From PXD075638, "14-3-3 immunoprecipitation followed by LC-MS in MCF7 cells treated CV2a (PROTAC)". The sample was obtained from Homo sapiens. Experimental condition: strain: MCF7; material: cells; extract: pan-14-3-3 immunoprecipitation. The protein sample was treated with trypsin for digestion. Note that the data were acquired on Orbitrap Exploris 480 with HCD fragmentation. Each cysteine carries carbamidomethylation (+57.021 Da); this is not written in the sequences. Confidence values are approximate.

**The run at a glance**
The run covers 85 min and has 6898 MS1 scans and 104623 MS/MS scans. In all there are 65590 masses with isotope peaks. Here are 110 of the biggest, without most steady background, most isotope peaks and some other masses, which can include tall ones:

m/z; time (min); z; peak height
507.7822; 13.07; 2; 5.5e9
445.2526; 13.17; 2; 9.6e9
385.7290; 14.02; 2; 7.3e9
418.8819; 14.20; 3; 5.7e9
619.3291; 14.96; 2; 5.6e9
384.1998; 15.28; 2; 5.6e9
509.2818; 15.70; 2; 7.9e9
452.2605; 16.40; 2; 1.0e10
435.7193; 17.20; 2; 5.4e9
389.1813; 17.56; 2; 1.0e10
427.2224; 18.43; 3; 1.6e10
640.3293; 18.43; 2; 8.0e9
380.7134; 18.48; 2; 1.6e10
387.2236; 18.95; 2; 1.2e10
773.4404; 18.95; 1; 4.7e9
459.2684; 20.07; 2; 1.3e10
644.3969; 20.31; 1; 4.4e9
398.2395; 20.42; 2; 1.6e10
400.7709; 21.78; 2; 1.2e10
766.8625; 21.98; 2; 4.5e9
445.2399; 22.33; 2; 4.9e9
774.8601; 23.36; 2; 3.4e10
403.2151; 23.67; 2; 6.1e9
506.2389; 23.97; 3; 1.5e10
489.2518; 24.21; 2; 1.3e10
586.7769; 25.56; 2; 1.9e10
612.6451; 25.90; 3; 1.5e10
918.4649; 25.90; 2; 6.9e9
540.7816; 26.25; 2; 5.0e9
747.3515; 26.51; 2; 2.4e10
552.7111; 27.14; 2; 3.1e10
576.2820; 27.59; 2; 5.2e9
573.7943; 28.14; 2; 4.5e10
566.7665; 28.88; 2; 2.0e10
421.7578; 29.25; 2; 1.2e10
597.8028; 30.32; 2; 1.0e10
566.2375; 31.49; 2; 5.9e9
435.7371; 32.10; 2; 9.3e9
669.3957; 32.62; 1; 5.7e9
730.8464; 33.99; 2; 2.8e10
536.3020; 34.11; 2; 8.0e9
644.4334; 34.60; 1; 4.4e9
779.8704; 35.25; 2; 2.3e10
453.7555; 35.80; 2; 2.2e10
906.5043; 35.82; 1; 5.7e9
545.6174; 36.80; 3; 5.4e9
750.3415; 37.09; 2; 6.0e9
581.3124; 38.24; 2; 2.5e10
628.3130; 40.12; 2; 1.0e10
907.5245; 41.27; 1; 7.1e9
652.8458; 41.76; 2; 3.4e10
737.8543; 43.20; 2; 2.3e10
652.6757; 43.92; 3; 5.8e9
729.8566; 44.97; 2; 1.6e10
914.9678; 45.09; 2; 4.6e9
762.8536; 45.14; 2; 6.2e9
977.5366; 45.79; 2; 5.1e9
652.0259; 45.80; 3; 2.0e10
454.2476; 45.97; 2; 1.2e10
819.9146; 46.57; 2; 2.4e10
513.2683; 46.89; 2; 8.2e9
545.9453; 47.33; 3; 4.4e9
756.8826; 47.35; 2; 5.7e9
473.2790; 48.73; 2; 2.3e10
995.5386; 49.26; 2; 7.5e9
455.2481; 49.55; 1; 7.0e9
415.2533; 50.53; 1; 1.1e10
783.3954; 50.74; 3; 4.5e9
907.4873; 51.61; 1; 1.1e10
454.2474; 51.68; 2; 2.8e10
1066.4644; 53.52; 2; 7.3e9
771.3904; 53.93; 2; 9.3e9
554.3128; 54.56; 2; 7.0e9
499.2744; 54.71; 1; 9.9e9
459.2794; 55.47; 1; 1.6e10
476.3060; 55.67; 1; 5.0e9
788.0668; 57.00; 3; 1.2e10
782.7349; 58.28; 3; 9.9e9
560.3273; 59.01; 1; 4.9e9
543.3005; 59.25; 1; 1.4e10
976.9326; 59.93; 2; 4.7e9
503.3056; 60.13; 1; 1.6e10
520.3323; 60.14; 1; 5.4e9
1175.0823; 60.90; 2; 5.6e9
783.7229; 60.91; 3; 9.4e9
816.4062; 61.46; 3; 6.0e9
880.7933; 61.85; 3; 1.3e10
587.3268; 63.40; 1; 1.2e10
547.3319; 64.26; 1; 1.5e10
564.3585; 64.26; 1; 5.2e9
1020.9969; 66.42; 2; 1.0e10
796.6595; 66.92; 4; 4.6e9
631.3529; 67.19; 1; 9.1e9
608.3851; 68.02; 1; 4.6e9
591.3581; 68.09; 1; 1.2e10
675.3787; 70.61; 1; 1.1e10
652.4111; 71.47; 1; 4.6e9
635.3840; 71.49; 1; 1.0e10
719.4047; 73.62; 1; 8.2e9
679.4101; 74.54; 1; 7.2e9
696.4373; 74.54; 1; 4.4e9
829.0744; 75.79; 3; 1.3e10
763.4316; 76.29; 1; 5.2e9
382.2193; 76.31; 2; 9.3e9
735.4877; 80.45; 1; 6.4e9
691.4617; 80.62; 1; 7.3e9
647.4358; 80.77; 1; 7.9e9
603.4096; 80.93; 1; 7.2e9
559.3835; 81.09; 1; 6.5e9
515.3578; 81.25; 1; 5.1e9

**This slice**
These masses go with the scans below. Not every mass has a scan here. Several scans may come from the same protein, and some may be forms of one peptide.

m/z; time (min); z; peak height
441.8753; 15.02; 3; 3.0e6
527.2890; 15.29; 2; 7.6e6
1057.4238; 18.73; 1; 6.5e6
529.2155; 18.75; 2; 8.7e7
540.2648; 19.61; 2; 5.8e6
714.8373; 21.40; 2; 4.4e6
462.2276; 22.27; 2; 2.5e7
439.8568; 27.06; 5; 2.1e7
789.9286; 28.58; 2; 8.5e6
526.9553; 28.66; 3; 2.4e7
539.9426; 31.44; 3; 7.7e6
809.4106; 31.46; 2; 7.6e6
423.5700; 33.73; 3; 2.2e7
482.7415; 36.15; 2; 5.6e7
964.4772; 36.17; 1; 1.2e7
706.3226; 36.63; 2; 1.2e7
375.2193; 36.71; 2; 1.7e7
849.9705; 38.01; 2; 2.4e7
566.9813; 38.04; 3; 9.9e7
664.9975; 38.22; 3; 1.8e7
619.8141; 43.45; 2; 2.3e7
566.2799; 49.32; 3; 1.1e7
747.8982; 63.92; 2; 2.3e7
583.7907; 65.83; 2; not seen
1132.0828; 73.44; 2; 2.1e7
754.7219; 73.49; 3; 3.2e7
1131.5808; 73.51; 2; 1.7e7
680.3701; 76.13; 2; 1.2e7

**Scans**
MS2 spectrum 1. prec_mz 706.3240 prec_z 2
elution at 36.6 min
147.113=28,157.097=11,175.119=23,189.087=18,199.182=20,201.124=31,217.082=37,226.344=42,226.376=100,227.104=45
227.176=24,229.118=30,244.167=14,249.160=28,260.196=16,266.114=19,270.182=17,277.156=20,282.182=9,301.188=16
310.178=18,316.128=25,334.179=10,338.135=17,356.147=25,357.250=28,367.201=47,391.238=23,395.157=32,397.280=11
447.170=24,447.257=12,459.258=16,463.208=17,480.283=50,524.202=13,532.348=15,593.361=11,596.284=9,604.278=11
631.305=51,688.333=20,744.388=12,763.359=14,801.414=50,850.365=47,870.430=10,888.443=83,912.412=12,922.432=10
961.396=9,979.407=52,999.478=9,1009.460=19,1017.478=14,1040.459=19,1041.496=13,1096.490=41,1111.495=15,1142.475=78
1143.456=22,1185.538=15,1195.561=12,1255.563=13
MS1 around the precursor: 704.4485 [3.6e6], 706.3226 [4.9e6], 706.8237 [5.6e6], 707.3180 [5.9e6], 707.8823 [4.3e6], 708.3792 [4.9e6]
Proposed sequence: Q(-nh3)GPEESGLGDGTGPK
Estimated confidence: 60%
Lower-ranked matches: none in contention
Source protein: Unconventional myosin-XVIIIa (MYO18A, Q92614), if the peptide is right
Fragment annotation:
y1 147.113
y2 244.167
b3 266.114
y3 301.188
int. PEE-H2O 338.135
int. PEE 356.147
b4 395.157
y5 459.258
b5 524.202
y7 631.305
y8 744.388
y9 801.414
y10-H2O 870.430
y10 888.443
y11-H2O 999.478
y11 1017.478

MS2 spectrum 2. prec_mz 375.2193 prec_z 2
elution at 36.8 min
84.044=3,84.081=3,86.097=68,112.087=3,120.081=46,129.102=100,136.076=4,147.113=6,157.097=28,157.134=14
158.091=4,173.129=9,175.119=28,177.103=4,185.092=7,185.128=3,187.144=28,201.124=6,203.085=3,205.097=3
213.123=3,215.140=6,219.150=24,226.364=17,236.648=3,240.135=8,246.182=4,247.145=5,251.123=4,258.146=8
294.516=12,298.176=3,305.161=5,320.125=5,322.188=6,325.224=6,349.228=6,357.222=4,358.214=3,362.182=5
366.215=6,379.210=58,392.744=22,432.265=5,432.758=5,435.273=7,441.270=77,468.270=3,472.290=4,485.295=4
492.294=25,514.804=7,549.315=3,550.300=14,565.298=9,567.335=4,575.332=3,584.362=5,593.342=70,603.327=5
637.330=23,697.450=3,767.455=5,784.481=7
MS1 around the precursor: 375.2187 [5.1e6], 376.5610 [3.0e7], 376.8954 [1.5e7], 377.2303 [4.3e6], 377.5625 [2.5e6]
Proposed sequence: GVTLGFR
Estimated confidence: 80%
Lower-ranked matches: none in contention
Source protein: Large ribosomal subunit protein uL6 (RPL9, P32969), if the peptide is right
Fragment annotation:
imm(L/I) 86.097
imm(R-NH3) 112.087
imm(F) 120.081
a2 129.102
b2 157.097
y1-NH3 158.091
int. VT-CO 173.129
y1 175.119
int. GF-CO 177.103
int. TL-CO 187.144
int. VT 201.124
int. GF 205.097
int. TL 215.140
b3-H2O 240.135
b3 258.146
y2-NH3 305.161
y2 322.188
y3-NH3 362.182
p-H2O++ 366.215
y3 379.210
y4 492.294
y5-H2O 575.332
y5 593.342

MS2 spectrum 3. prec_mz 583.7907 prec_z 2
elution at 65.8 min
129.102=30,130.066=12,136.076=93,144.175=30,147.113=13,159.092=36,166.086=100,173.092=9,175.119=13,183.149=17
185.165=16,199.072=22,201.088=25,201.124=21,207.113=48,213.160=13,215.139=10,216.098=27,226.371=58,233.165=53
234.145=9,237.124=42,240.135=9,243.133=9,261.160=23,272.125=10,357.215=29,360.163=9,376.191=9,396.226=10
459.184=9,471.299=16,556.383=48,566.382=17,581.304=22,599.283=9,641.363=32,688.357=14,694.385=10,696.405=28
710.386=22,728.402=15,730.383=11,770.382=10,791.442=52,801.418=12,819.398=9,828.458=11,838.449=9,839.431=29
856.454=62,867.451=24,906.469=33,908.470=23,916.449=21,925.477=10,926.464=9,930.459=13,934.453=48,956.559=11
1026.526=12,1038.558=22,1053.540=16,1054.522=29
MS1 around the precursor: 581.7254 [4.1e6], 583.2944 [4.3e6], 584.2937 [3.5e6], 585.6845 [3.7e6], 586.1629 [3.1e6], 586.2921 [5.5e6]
Proposed sequence: EKDMLLAEAF
Estimated confidence: 70%
Lower-ranked matches: none in contention
Source protein: Unconventional myosin-XVIIIa (MYO18A, Q92614), if the peptide is right
Fragment annotation:
y1 166.086
y2 237.124
b2-H2O 240.135
b5-H2O 599.283
b6 730.383
b7 801.418
b8 930.459

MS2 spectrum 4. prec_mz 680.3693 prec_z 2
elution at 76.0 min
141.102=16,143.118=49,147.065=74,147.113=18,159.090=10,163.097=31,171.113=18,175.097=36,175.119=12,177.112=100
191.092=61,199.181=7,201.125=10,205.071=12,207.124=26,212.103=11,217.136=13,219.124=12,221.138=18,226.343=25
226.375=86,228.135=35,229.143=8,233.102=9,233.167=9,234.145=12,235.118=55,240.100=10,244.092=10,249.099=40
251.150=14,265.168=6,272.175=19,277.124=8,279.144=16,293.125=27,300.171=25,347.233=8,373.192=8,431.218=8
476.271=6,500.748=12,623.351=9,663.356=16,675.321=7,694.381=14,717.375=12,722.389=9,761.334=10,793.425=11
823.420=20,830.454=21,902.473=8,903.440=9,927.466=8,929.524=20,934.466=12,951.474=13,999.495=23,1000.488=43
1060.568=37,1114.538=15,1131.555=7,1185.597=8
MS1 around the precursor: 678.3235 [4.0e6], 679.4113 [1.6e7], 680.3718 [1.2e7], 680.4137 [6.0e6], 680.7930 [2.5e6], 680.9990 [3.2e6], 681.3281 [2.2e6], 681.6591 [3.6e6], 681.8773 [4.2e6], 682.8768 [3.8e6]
Proposed sequence: LWMVLNTVMPR
Estimated confidence: 90%
Lower-ranked matches: none in contention
Source protein: Integrator complex subunit 2 (INTS2, Q9H0H0)
Fragment annotation:
imm(W) 159.090
y1 175.119
y2 272.175
b2 300.171
b3 431.218
y6 717.375
y7 830.454
y8 929.524
y9 1060.568
b10 1185.597
Probable second peptide in the scan: GIVDQSQQAYQEAFEISK (3+), giving y1 147.113, b2 171.113, y2 234.145, y4 476.271, y6 694.381, y7 823.420, y8 951.474, y9 1114.538

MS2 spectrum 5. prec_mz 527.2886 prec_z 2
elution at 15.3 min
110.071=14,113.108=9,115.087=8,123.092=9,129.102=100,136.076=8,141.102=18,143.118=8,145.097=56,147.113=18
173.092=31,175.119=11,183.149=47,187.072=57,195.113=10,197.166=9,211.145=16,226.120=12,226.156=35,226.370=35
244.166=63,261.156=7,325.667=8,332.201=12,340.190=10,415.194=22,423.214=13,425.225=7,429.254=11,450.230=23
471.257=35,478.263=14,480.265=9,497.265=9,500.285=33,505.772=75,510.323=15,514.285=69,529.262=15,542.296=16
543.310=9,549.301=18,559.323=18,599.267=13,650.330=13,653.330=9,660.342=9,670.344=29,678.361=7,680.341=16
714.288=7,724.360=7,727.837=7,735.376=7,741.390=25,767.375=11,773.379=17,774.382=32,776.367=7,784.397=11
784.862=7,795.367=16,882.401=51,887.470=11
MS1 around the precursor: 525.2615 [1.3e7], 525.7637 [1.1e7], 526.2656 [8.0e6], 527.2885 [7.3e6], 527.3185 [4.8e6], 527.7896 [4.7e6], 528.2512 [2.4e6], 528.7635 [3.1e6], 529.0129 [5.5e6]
Proposed sequence: unassigned

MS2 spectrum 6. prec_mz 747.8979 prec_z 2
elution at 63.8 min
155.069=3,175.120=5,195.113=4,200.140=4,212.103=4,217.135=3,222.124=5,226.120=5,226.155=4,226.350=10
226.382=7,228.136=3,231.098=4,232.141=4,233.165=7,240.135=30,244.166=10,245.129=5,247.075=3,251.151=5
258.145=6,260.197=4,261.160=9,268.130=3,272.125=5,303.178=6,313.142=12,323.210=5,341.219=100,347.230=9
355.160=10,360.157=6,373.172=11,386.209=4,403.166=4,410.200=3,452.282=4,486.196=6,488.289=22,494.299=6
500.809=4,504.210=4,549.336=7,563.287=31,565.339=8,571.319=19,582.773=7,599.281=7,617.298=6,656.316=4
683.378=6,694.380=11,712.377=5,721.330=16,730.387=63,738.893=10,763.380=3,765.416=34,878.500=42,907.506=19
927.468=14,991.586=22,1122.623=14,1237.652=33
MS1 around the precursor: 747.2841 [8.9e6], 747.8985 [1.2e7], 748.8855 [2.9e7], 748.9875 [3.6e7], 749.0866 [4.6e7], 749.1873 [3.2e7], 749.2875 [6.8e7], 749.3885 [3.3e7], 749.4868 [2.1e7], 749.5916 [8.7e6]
Proposed sequence: EKDMLLAEAFSLK
Estimated confidence: 99%
Lower-ranked matches: none in contention
Source protein: Unconventional myosin-XVIIIa (MYO18A, Q92614)
Fragment annotation:
b2-H2O 240.135
int. DM 247.075
b2 258.145
y2 260.197
int. AEA 272.125
y3 347.230
b3-H2O 355.160
int. DML 360.157
b3 373.172
y4 494.299
b4 504.210
y5 565.339
b5-H2O 599.281
b5 617.298
y12++ 683.378
y6 694.380
b6-H2O 712.377
b6 730.387
p-H2O++ 738.893
y7 765.416
y8 878.500
y9 991.586
y10 1122.623
y11 1237.652

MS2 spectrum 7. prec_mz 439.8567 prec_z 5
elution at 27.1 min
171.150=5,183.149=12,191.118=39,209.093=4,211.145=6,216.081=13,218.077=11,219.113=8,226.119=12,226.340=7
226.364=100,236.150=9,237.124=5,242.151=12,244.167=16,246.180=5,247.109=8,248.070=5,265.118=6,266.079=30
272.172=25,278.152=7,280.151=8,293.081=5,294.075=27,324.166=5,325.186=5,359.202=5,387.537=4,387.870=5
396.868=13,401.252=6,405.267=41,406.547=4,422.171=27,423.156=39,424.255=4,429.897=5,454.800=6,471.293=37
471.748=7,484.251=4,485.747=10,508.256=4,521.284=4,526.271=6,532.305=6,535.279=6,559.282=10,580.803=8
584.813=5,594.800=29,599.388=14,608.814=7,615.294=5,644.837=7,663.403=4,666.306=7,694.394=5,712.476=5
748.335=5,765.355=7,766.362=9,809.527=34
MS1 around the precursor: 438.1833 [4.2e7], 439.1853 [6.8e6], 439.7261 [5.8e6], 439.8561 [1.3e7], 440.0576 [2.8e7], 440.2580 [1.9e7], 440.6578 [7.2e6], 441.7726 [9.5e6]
Proposed sequence: AFNKPHLAN(deam)GHVVPIKPQVK
Estimated confidence: 80%
Lower-ranked matches: AFN(deam)KPHLANGHVVPIKPQVK - 15%
Positional isomers that this scan does not fully resolve.
Source protein: Mitotic interactor and substrate of PLK1 (MISP, Q8IVT2)
Fragment annotation (best match):
a2 191.118
b2 219.113
y4++ 236.150
y2 246.180
int. PQV 325.186
b11+++ 396.868
y11+++ 401.252
y7++ 405.267
b12+++ 429.897
y8++ 454.800
y4 471.293
b10++ 526.271
b11++ 594.800
y5 599.388
y6 712.476
y7 809.527

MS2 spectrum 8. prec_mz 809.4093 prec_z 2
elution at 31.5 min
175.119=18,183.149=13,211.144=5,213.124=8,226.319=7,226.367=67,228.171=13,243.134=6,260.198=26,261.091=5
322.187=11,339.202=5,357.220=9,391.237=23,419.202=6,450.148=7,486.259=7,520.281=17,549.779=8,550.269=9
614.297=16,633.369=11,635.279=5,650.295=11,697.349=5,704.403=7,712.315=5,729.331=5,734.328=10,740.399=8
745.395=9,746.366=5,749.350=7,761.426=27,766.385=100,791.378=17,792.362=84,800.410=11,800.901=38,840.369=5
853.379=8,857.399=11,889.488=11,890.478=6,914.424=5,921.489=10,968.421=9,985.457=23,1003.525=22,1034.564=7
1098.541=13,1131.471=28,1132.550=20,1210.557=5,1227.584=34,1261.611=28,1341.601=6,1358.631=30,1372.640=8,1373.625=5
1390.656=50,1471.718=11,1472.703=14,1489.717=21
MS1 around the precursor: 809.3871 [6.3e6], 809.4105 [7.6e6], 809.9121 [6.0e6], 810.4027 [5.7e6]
Proposed sequence: KVEEENQGALEMIK
Estimated confidence: 99%
Lower-ranked matches: none in contention
Source protein: Cytospin-B (SPECC1, Q5M775)
Fragment annotation:
b2-NH3 211.144
b2 228.171
int. LE 243.134
y2 260.198
int. EM 261.091
b3-H2O 339.202
b3 357.220
y3 391.237
b4 486.259
y4 520.281
b10++ 549.779
b11++ 614.297
y5 633.369
y6 704.403
b6-NH3 712.315
b6 729.331
y7 761.426
p-H2O++ 800.410
p-NH3++ 800.901
b7-NH3 840.369
b7 857.399
y8 889.488
b8 914.424
b9-NH3 968.421
b9 985.457
y9 1003.525
b10 1098.541
y10 1132.550
b11-NH3 1210.557
b11 1227.584
y11 1261.611
b12-NH3 1341.601
b12 1358.631
y12-H2O 1372.640
y12-NH3 1373.625
y12 1390.656
b13 1471.718
y13-NH3 1472.703
y13 1489.717

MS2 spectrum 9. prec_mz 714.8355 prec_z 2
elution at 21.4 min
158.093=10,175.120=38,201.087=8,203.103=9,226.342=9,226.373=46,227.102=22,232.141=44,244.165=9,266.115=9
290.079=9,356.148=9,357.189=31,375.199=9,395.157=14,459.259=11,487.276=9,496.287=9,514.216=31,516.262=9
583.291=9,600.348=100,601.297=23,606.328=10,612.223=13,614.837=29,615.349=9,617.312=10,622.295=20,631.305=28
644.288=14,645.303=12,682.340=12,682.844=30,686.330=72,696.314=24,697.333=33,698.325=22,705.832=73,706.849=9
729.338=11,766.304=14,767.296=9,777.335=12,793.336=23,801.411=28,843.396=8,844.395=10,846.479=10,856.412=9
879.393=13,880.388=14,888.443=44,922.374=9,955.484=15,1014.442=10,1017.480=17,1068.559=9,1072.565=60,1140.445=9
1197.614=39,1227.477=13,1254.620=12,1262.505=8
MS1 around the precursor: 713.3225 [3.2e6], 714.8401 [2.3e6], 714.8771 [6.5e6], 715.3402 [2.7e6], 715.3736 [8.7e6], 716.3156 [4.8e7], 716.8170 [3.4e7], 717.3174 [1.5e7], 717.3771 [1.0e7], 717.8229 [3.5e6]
Proposed sequence: QGPEESGLGDGTGPK
Estimated confidence: 99%
Lower-ranked matches: none in contention
Source protein: Unconventional myosin-XVIIIa (MYO18A, Q92614)
Fragment annotation:
a2 158.093
y2 244.165
b3-NH3 266.115
int. PEE 356.148
b4-NH3 395.157
y5 459.259
y13++ 622.295
y7 631.305
p-H2O++ 705.832
y9 801.411
y10 888.443
y11 1017.480
Probable second peptide in the scan: AERPESSVVLEGR (2+), giving y1 175.120, b2 201.087, y2 232.141, b3 357.189, b8 856.412, b9 955.484, y10 1072.565, b11 1197.614

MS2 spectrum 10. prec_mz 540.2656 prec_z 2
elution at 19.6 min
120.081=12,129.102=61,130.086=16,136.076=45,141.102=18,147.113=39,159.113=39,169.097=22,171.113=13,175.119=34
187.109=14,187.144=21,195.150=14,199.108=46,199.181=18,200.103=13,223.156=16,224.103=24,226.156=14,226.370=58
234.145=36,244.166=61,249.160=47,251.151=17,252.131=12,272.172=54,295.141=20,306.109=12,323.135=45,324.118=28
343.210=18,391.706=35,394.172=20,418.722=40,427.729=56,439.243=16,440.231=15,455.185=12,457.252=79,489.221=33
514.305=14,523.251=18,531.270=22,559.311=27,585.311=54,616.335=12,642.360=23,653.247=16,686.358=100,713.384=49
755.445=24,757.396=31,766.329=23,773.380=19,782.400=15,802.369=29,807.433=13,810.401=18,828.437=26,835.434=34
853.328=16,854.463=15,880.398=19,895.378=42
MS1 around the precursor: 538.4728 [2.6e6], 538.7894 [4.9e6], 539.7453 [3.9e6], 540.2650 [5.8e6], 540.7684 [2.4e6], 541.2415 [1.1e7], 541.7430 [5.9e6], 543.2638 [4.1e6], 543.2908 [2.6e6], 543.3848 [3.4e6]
Proposed sequence: (pyro)-QNPATQNAPR
Estimated confidence: 99%
Lower-ranked matches: none in contention
Source protein: Unconventional myosin-XVIIIa (MYO18A, Q92614)
Fragment annotation:
y1 175.119
y2 272.172
a3 295.141
b3-NH3 306.109
b3 323.135
y3 343.210
b4 394.172
y8-H2O++ 418.722
y8++ 427.729
y4-H2O 439.243
y4 457.252
y5 585.311
y6 686.358
y7 757.396

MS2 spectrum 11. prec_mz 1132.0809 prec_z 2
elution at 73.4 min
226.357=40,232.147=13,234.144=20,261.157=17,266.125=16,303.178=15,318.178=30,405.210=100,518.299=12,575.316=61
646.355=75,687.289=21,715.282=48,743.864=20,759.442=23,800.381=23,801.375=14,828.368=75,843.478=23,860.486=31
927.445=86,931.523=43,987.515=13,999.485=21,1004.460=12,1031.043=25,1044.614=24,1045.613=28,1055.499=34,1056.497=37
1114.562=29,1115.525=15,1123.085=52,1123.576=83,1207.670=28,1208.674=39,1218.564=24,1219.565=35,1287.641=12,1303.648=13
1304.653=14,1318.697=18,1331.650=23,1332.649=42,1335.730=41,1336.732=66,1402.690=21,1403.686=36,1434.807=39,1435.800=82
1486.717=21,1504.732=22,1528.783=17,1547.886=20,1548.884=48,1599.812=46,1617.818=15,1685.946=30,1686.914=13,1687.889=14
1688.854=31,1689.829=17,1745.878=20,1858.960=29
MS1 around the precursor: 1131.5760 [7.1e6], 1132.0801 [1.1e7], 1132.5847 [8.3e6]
Proposed sequence: TTSCQHLVQ(deam)YLATIAGISGNK
Estimated confidence: 95%
Lower-ranked matches: none in contention
Source protein: Unconventional myosin-XVIIIa (MYO18A, Q92614)
Fragment annotation:
y2 261.157
y3 318.178
y4 405.210
y5 518.299
y6 575.316
y7 646.355
b6 715.282
b13-H2O++ 743.864
y8 759.442
b14-H2O++ 800.381
b7 828.368
y16++ 843.478
y9 860.486
b8 927.445
y10 931.523
y18++ 987.515
y19++ 1031.043
y11 1044.614
y11 M+1 1045.613
b9 1056.497
p-H2O++ 1123.085
p-NH3++ 1123.576
y12 1207.670
y12 M+1 1208.674
b10 1219.565
a11 1304.653
y13-H2O 1318.697
b11 1332.649
y13 1336.732
b12 1403.686
y14 1435.800
b13-H2O 1486.717
b13 1504.732
y15 1548.884
b14-H2O 1599.812
b14 1617.818
y16 1685.946
b15 1688.854
b16 1745.878
b17 1858.960

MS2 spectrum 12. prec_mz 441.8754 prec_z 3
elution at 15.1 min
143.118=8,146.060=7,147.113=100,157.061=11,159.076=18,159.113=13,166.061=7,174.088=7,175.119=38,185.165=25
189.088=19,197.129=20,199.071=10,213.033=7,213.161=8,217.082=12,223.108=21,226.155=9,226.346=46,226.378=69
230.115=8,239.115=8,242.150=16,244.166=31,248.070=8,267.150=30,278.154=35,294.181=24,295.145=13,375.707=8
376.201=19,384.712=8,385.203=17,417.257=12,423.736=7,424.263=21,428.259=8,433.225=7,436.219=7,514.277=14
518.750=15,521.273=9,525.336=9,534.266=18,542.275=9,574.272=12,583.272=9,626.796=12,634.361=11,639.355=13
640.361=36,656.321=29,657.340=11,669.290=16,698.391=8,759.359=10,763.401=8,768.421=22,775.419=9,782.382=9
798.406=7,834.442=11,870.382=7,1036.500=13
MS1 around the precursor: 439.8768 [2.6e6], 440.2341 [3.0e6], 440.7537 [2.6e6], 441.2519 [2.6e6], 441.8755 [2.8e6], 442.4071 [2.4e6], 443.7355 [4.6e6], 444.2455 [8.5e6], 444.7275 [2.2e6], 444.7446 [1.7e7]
Proposed sequence: ASESDAEIKDMK
Estimated confidence: 99%
Lower-ranked matches: none in contention
Source protein: Cytospin-B (SPECC1, Q5M775)
Fragment annotation:
y1 147.113
b2 159.076
y2 278.154
y9++ 518.750
y4 521.273
y10-H2O++ 574.272
y10++ 583.272
y11++ 626.796
y5 634.361
y6 763.401
y7 834.442
y9 1036.500

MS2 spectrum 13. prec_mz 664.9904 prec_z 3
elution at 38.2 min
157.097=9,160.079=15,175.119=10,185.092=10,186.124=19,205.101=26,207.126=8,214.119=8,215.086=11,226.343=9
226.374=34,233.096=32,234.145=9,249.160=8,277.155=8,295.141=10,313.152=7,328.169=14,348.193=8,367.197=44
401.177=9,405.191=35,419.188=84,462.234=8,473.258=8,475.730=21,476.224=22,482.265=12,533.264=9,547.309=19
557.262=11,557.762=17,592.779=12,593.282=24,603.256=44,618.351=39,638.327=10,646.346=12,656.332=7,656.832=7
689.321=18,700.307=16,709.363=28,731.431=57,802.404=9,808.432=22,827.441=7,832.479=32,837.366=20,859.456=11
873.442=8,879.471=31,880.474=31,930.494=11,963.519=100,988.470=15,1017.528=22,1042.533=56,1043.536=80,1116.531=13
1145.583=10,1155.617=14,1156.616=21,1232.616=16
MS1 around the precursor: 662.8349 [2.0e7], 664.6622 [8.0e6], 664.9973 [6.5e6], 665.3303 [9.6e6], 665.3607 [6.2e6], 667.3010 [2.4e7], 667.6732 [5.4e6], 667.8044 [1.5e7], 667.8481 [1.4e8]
Proposed sequence: REDMAPHIYAVAQTAYR via the M+1 peak
Estimated confidence: 90%
Lower-ranked matches: none in contention
Source protein: Unconventional myosin-XVIIIa (MYO18A, Q92614)
Fragment annotation:
y1 175.119
int. IYA 348.193
b3 401.177
b7++ 419.188
b8++ 475.730
b9++ 557.262
b9++ M+1 557.762
b10++ 592.779
b10++ M+1 593.282
b5 603.256
y5 638.327
b6 700.307
y6 709.363
y7 808.432
b7 837.366
y8 879.471
y8 M+1 880.474
y9 1042.533
y9 M+1 1043.536
y10 1155.617
y10 M+1 1156.616

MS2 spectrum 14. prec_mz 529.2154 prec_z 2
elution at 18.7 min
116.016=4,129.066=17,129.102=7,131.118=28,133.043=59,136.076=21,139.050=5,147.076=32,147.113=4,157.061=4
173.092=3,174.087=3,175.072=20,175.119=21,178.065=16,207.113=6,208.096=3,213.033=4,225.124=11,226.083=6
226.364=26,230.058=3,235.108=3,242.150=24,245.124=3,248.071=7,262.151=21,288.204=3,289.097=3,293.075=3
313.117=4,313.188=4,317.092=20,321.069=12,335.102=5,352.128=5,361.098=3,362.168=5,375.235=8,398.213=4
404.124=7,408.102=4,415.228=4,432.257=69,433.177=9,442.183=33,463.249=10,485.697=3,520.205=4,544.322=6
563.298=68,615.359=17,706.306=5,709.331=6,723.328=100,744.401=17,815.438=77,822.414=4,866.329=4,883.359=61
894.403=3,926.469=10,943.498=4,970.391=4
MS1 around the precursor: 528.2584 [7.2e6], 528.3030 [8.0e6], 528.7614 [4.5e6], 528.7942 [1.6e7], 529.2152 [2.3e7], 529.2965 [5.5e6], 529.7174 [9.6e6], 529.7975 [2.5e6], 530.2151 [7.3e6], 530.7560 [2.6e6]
Proposed sequence: SSCCMGLSR
Estimated confidence: 99%
Lower-ranked matches: none in contention
Source protein: Unconventional myosin-XVIIIa (MYO18A, Q92614)
Fragment annotation:
imm(C(cam)) 133.043
a2 147.076
b2-H2O 157.061
b2 175.072
y1 175.119
int. SC-H2O 230.058
y2-NH3 245.124
int. SC 248.071
y2 262.151
int. CC-CO 293.075
b3-H2O 317.092
int. CC 321.069
b3 335.102
y6++ 362.168
y3 375.235
int. SCC 408.102
y4-NH3 415.228
y4 432.257
y7-H2O++ 433.177
y7++ 442.183
y8++ 485.697
p-H2O++ 520.205
y5 563.298
y6-NH3 706.306
y6 723.328
y7-NH3 866.329
y7 883.359
y8 970.391
Probable second peptide in the scan: LQAEAQQLR (2+), giving b2 242.150, y2 288.204, b3 313.188, y4 544.322, y5 615.359, y6 744.401, y7 815.438, y8 943.498

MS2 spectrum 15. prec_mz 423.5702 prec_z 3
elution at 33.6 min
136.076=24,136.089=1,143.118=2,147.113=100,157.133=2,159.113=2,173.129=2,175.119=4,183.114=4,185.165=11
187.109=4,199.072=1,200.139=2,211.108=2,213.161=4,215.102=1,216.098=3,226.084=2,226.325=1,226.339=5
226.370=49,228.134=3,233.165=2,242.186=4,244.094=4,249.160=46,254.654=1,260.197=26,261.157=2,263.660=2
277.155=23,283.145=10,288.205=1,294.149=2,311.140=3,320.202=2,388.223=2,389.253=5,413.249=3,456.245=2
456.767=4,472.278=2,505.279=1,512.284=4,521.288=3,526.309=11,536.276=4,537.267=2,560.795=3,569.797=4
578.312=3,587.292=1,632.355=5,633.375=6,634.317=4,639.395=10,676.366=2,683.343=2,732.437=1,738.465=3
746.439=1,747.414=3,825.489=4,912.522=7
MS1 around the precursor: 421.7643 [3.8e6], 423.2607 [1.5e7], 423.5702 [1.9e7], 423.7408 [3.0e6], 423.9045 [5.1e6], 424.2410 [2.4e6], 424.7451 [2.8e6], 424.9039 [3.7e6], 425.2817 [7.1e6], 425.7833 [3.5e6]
Proposed sequence: LNESSVLHTLR
Estimated confidence: 99%
Lower-ranked matches: none in contention
Source protein: Unconventional myosin-XVIIIa (MYO18A, Q92614)
Fragment annotation:
y2-NH3++ 136.089
y1 175.119
a2 200.139
b2-NH3 211.108
b2 228.134
y4-H2O++ 254.654
y4++ 263.660
y2 288.205
y5++ 320.202
y3 389.253
y7++ 413.249
y8++ 456.767
y9-H2O++ 512.284
y9++ 521.288
y4 526.309
y10-NH3++ 569.797
y10++ 578.312
y5 639.395
y6 738.465
y7 825.489
y8 912.522

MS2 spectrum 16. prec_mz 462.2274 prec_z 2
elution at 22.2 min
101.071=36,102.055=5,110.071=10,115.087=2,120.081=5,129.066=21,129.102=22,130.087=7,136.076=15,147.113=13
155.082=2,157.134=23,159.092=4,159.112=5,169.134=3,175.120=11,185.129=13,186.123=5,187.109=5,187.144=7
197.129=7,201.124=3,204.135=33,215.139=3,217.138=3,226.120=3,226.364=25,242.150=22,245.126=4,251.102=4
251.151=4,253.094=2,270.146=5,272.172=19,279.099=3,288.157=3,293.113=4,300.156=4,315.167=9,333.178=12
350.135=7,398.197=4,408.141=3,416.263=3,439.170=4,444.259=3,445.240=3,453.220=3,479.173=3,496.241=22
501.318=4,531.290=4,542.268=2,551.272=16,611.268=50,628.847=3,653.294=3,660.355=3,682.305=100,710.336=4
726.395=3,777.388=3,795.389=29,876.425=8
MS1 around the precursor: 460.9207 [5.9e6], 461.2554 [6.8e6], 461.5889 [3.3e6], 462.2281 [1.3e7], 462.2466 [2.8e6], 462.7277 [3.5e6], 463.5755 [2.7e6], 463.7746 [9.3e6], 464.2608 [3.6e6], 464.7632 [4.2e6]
Proposed sequence: GALADYEGK
Estimated confidence: 99%
Lower-ranked matches: none in contention
Source protein: Zinc finger protein 185 (ZNF185, O15231)
Fragment annotation:
a2 101.071
imm(E) 102.055
b2 129.066
y1-H2O 129.102
y1-NH3 130.087
imm(Y) 136.076
y1 147.113
int. AL-CO 157.134
int. AL 185.129
y2-H2O 186.123
y2-NH3 187.109
y2 204.135
b3 242.150
int. DY-CO 251.102
int. DY 279.099
int. YE 293.113
int. LAD 300.156
y3-H2O 315.167
y3 333.178
int. ADY 350.135
y7++ 398.197
int. DYE 408.141
p-H2O++ 453.220
y4 496.241
y5 611.268
y6 682.305
y7 795.389

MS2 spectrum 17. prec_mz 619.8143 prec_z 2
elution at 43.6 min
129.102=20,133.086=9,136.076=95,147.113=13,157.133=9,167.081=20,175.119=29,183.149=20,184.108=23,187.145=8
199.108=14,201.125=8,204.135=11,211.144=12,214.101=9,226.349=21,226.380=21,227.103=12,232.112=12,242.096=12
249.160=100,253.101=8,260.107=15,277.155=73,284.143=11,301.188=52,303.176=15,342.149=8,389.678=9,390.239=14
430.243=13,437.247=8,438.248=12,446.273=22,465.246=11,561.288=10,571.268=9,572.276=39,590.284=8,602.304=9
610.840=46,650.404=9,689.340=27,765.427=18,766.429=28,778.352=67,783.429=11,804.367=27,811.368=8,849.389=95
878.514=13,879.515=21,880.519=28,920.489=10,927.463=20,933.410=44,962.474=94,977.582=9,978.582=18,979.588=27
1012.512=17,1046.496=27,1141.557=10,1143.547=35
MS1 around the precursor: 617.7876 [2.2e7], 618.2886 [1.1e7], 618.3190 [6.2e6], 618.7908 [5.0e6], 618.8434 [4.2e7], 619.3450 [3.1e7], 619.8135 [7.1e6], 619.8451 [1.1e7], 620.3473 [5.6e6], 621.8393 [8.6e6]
Proposed sequence: YLLACGDGTLR
Estimated confidence: 99%
Lower-ranked matches: none in contention
Source protein: Unconventional myosin-XVIIIa (MYO18A, Q92614)
Fragment annotation:
imm(Y) 136.076
y1 175.119
a2 249.160
b2 277.155
y7++ 389.678
b3 390.239
y4 446.273
y7 778.352
y8 849.389
b9-H2O 933.410
y9 962.474
b10-H2O 1046.496

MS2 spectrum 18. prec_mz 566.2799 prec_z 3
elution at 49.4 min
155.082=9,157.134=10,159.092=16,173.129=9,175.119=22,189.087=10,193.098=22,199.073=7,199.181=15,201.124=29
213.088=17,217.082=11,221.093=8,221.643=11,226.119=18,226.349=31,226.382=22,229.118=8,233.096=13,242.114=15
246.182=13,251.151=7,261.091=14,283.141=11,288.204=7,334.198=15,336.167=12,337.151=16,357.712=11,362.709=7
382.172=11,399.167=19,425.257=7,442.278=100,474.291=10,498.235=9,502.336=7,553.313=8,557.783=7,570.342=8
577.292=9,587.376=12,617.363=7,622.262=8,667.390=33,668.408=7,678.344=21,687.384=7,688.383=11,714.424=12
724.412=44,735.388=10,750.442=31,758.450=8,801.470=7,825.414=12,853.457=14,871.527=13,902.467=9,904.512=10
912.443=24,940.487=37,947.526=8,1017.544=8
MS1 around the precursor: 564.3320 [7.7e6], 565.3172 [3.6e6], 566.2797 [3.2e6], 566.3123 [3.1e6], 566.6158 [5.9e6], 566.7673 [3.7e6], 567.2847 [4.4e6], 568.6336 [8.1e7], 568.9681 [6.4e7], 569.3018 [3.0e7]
Proposed sequence: ASTPDWVSEGPQPGLR
Estimated confidence: 99%
Lower-ranked matches: none in contention
Source protein: Mitotic interactor and substrate of PLK1 (MISP, Q8IVT2)
Fragment annotation:
imm(W) 159.092
y1 175.119
y4++ 221.643
b3-H2O 242.114
int. GPQ 283.141
y2 288.204
y6++ 334.198
y7++ 362.709
int. PDW 399.167
y4 442.278
int. PDWV 498.235
y5-NH3 553.313
y5 570.342
y6 667.390
y7 724.412
y8 853.457
y9 940.487

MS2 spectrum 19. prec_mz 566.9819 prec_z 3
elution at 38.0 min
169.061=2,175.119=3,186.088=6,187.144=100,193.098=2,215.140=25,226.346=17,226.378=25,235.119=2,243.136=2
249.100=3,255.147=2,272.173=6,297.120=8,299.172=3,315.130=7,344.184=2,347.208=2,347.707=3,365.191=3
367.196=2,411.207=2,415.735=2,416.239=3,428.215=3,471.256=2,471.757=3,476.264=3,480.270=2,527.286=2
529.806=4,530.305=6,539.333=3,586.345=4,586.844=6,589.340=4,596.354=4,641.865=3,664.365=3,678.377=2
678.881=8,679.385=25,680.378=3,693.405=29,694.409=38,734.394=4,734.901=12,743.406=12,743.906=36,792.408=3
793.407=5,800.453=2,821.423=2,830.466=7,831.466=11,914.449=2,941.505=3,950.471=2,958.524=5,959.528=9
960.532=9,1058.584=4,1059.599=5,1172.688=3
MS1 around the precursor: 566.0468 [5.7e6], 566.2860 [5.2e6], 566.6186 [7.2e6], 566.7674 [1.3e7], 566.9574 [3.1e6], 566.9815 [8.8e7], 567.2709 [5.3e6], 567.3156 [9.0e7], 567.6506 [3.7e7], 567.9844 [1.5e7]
Proposed sequence: TLEGQLVQHPGPGIPR
Estimated confidence: 99%
Lower-ranked matches: none in contention
Source protein: Unconventional myosin-XVIIIa (MYO18A, Q92614)
Fragment annotation:
y1 175.119
a2 187.144
b2 215.140
y2-NH3 255.147
y2 272.173
int. EGQ-H2O 297.120
int. GQL 299.172
int. EGQ 315.130
b3 344.184
y7++ 347.208
y8++ 415.735
int. LEGQ 428.215
y9-NH3++ 471.256
y5 539.333
y6 596.354
y13++ 678.377
y7 693.405
y14-NH3++ 734.394
y8 830.466
y9-NH3 941.505
y9 958.524

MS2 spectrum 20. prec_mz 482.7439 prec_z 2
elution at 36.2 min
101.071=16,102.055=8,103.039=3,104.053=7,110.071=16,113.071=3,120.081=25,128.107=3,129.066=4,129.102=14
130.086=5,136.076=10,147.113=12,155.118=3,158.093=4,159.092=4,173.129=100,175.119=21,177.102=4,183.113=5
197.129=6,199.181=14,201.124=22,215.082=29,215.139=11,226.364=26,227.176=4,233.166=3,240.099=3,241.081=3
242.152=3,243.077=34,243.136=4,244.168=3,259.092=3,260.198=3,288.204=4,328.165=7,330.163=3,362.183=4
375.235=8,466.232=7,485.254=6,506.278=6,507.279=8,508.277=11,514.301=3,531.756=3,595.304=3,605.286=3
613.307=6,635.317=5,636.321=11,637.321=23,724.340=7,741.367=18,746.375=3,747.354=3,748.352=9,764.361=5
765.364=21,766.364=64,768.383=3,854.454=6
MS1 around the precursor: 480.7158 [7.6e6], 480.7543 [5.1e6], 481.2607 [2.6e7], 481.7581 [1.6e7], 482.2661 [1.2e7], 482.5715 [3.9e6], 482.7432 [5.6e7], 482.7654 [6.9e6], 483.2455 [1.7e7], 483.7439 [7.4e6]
Proposed sequence: SLEEMSLR
Estimated confidence: 99%
Lower-ranked matches: none in contention
Source protein: Unconventional myosin-XVIIIa (MYO18A, Q92614)
Fragment annotation:
imm(E) 102.055
imm(M) 104.053
y1-NH3 158.093
a2 173.129
y1 175.119
b2-H2O 183.113
b2 201.124
y2 288.204
b3 330.163
y3 375.235
y4 506.278
y5 635.317
y6 764.361

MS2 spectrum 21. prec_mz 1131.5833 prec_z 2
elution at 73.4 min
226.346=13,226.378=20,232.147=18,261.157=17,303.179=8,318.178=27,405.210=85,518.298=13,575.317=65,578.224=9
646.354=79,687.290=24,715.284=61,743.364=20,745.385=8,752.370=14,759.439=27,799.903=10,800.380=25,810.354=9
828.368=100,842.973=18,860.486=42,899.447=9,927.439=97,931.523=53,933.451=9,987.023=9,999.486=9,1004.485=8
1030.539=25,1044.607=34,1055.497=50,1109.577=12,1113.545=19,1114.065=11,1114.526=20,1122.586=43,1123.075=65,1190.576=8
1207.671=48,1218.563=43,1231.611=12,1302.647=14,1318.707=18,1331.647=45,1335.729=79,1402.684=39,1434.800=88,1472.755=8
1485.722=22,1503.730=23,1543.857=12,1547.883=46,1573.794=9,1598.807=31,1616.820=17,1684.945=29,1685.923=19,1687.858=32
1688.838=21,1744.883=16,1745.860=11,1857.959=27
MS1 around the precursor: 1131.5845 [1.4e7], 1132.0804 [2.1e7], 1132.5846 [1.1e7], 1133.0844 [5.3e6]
Against scan 11, the neutral mass is about 1.00 Da lighter. Recurring here: scan 11's y5, y6, y7, y8, y9, y10, y11 and y12. Moved by the same mass: scan 11's b9 to 1055.497, b10 to 1218.563, b11 to 1331.647, b12 to 1402.684, b13 to 1503.730.
Proposed sequence: TTSCQHLVQYLATIAGISGNK
Estimated confidence: 99%
Lower-ranked matches: none in contention
Source protein: Unconventional myosin-XVIIIa (MYO18A, Q92614)
Fragment annotation:
y2 261.157
y3 318.178
y4 405.210
y5 518.298
y6 575.317
b5 578.224
y7 646.354
a6 687.290
b6 715.284
b13-H2O++ 743.364
b13++ 752.370
y8 759.439
b14-H2O++ 799.903
a7 800.380
b7-H2O 810.354
b7 828.368
y16++ 842.973
y9 860.486
a8 899.447
b8 927.439
y10 931.523
y18++ 987.023
y19++ 1030.539
y11 1044.607
b9 1055.497
p-H2O++ 1122.586
p-NH3++ 1123.075
y12 1207.671
b10 1218.563
y13-NH3 1318.707
b11 1331.647
y13 1335.729
b12 1402.684
y14 1434.800
b13-H2O 1485.722
b13 1503.730
y15 1547.883
b14-H2O 1598.807
b14 1616.820
y16 1684.945
b15 1687.858
b16 1744.883
b17 1857.959

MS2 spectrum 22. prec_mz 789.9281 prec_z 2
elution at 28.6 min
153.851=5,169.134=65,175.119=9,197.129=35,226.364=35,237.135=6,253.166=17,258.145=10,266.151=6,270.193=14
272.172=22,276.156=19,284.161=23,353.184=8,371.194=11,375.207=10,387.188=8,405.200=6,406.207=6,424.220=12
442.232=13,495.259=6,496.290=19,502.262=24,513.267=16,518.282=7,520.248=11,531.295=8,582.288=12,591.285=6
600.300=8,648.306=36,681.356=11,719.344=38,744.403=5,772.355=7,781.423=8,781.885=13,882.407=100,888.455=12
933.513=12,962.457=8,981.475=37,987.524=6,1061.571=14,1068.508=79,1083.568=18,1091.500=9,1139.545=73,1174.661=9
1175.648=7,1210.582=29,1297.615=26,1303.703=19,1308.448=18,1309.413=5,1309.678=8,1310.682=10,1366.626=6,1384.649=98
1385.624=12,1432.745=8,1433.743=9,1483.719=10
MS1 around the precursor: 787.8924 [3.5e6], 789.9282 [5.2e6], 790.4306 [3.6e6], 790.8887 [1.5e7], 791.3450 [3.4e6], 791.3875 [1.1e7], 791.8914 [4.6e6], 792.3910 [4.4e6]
Proposed sequence: LRPEPPGSVQLEEK
Estimated confidence: 99%
Lower-ranked matches: none in contention
Source protein: Isoform 2 of Phosphatidate phosphatase LPIN3 (LPIN3, Q9BQK8-2)
Fragment annotation:
b2-NH3 253.166
y2-H2O 258.145
b2 270.193
y2 276.156
y3-H2O 387.188
y3 405.200
b4 496.290
y4 518.282
b10++ 531.295
p-NH3++ 781.423
b9 933.513
b10 1061.571
y10 1083.568
b11 1174.661
b12 1303.703
b13 1432.745
b13 M+1 1433.743

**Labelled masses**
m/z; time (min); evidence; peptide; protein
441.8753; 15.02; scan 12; ASESDAEIKDMK; SPECC1
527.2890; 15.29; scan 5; unknown; -
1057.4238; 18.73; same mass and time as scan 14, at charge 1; SSCCMGLSR; MYO18A
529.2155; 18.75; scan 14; SSCCMGLSR; MYO18A
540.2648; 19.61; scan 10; (pyro)-QNPATQNAPR; MYO18A
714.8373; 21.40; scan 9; QGPEESGLGDGTGPK; MYO18A
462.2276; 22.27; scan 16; GALADYEGK; ZNF185
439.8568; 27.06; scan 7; AFNKPHLAN(deam)GHVVPIKPQVK (site uncertain); MISP
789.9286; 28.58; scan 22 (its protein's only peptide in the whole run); LRPEPPGSVQLEEK; LPIN3 (rests on one peptide)
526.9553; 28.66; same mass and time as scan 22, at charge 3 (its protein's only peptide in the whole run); LRPEPPGSVQLEEK; LPIN3 (rests on one peptide)
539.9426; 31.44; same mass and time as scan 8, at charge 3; KVEEENQGALEMIK; SPECC1
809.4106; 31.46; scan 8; KVEEENQGALEMIK; SPECC1
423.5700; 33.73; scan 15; LNESSVLHTLR; MYO18A
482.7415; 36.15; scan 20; SLEEMSLR; MYO18A
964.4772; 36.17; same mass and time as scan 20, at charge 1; SLEEMSLR; MYO18A
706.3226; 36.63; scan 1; Q(-nh3)GPEESGLGDGTGPK (uncertain); MYO18A, if the peptide is right
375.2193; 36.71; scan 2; GVTLGFR (uncertain); RPL9, if the peptide is right
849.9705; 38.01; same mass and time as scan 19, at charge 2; TLEGQLVQHPGPGIPR; MYO18A
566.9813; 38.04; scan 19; TLEGQLVQHPGPGIPR; MYO18A
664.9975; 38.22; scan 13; REDMAPHIYAVAQTAYR via the M+1 peak; MYO18A
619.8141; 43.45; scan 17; YLLACGDGTLR; MYO18A
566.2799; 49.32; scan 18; ASTPDWVSEGPQPGLR; MISP
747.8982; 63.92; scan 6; EKDMLLAEAFSLK; MYO18A
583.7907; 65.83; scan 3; EKDMLLAEAF (uncertain); MYO18A, if the peptide is right
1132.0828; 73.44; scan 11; TTSCQHLVQ(deam)YLATIAGISGNK; MYO18A
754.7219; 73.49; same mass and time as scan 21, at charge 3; TTSCQHLVQYLATIAGISGNK; MYO18A
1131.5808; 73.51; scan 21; TTSCQHLVQYLATIAGISGNK; MYO18A
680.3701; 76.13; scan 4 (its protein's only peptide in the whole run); LWMVLNTVMPR; INTS2 (rests on one peptide)

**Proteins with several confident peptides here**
- Scans 6, 9, 10, 11, 13, 14, 15, 17, 19, 20 and 21: 10 peptides of Unconventional myosin-XVIIIa (MYO18A, Q92614). These scans cover residues 35-42, 171-186, 416-426, 467-483, 505-525, 600-610, 731-745, 951-960, 1161-1169 and 1487-1499 of its 2054 residues. Scans 1 and 3 may belong here too.
- Scans 7 and 18: 2 peptides of Mitotic interactor and substrate of PLK1 (MISP, Q8IVT2). These scans cover residues 233-252 and 375-390 of its 679 residues.
- Scans 8 and 12: 2 peptides of Cytospin-B (SPECC1, Q5M775). These scans cover residues 497-510 and 651-662 of its 1068 residues.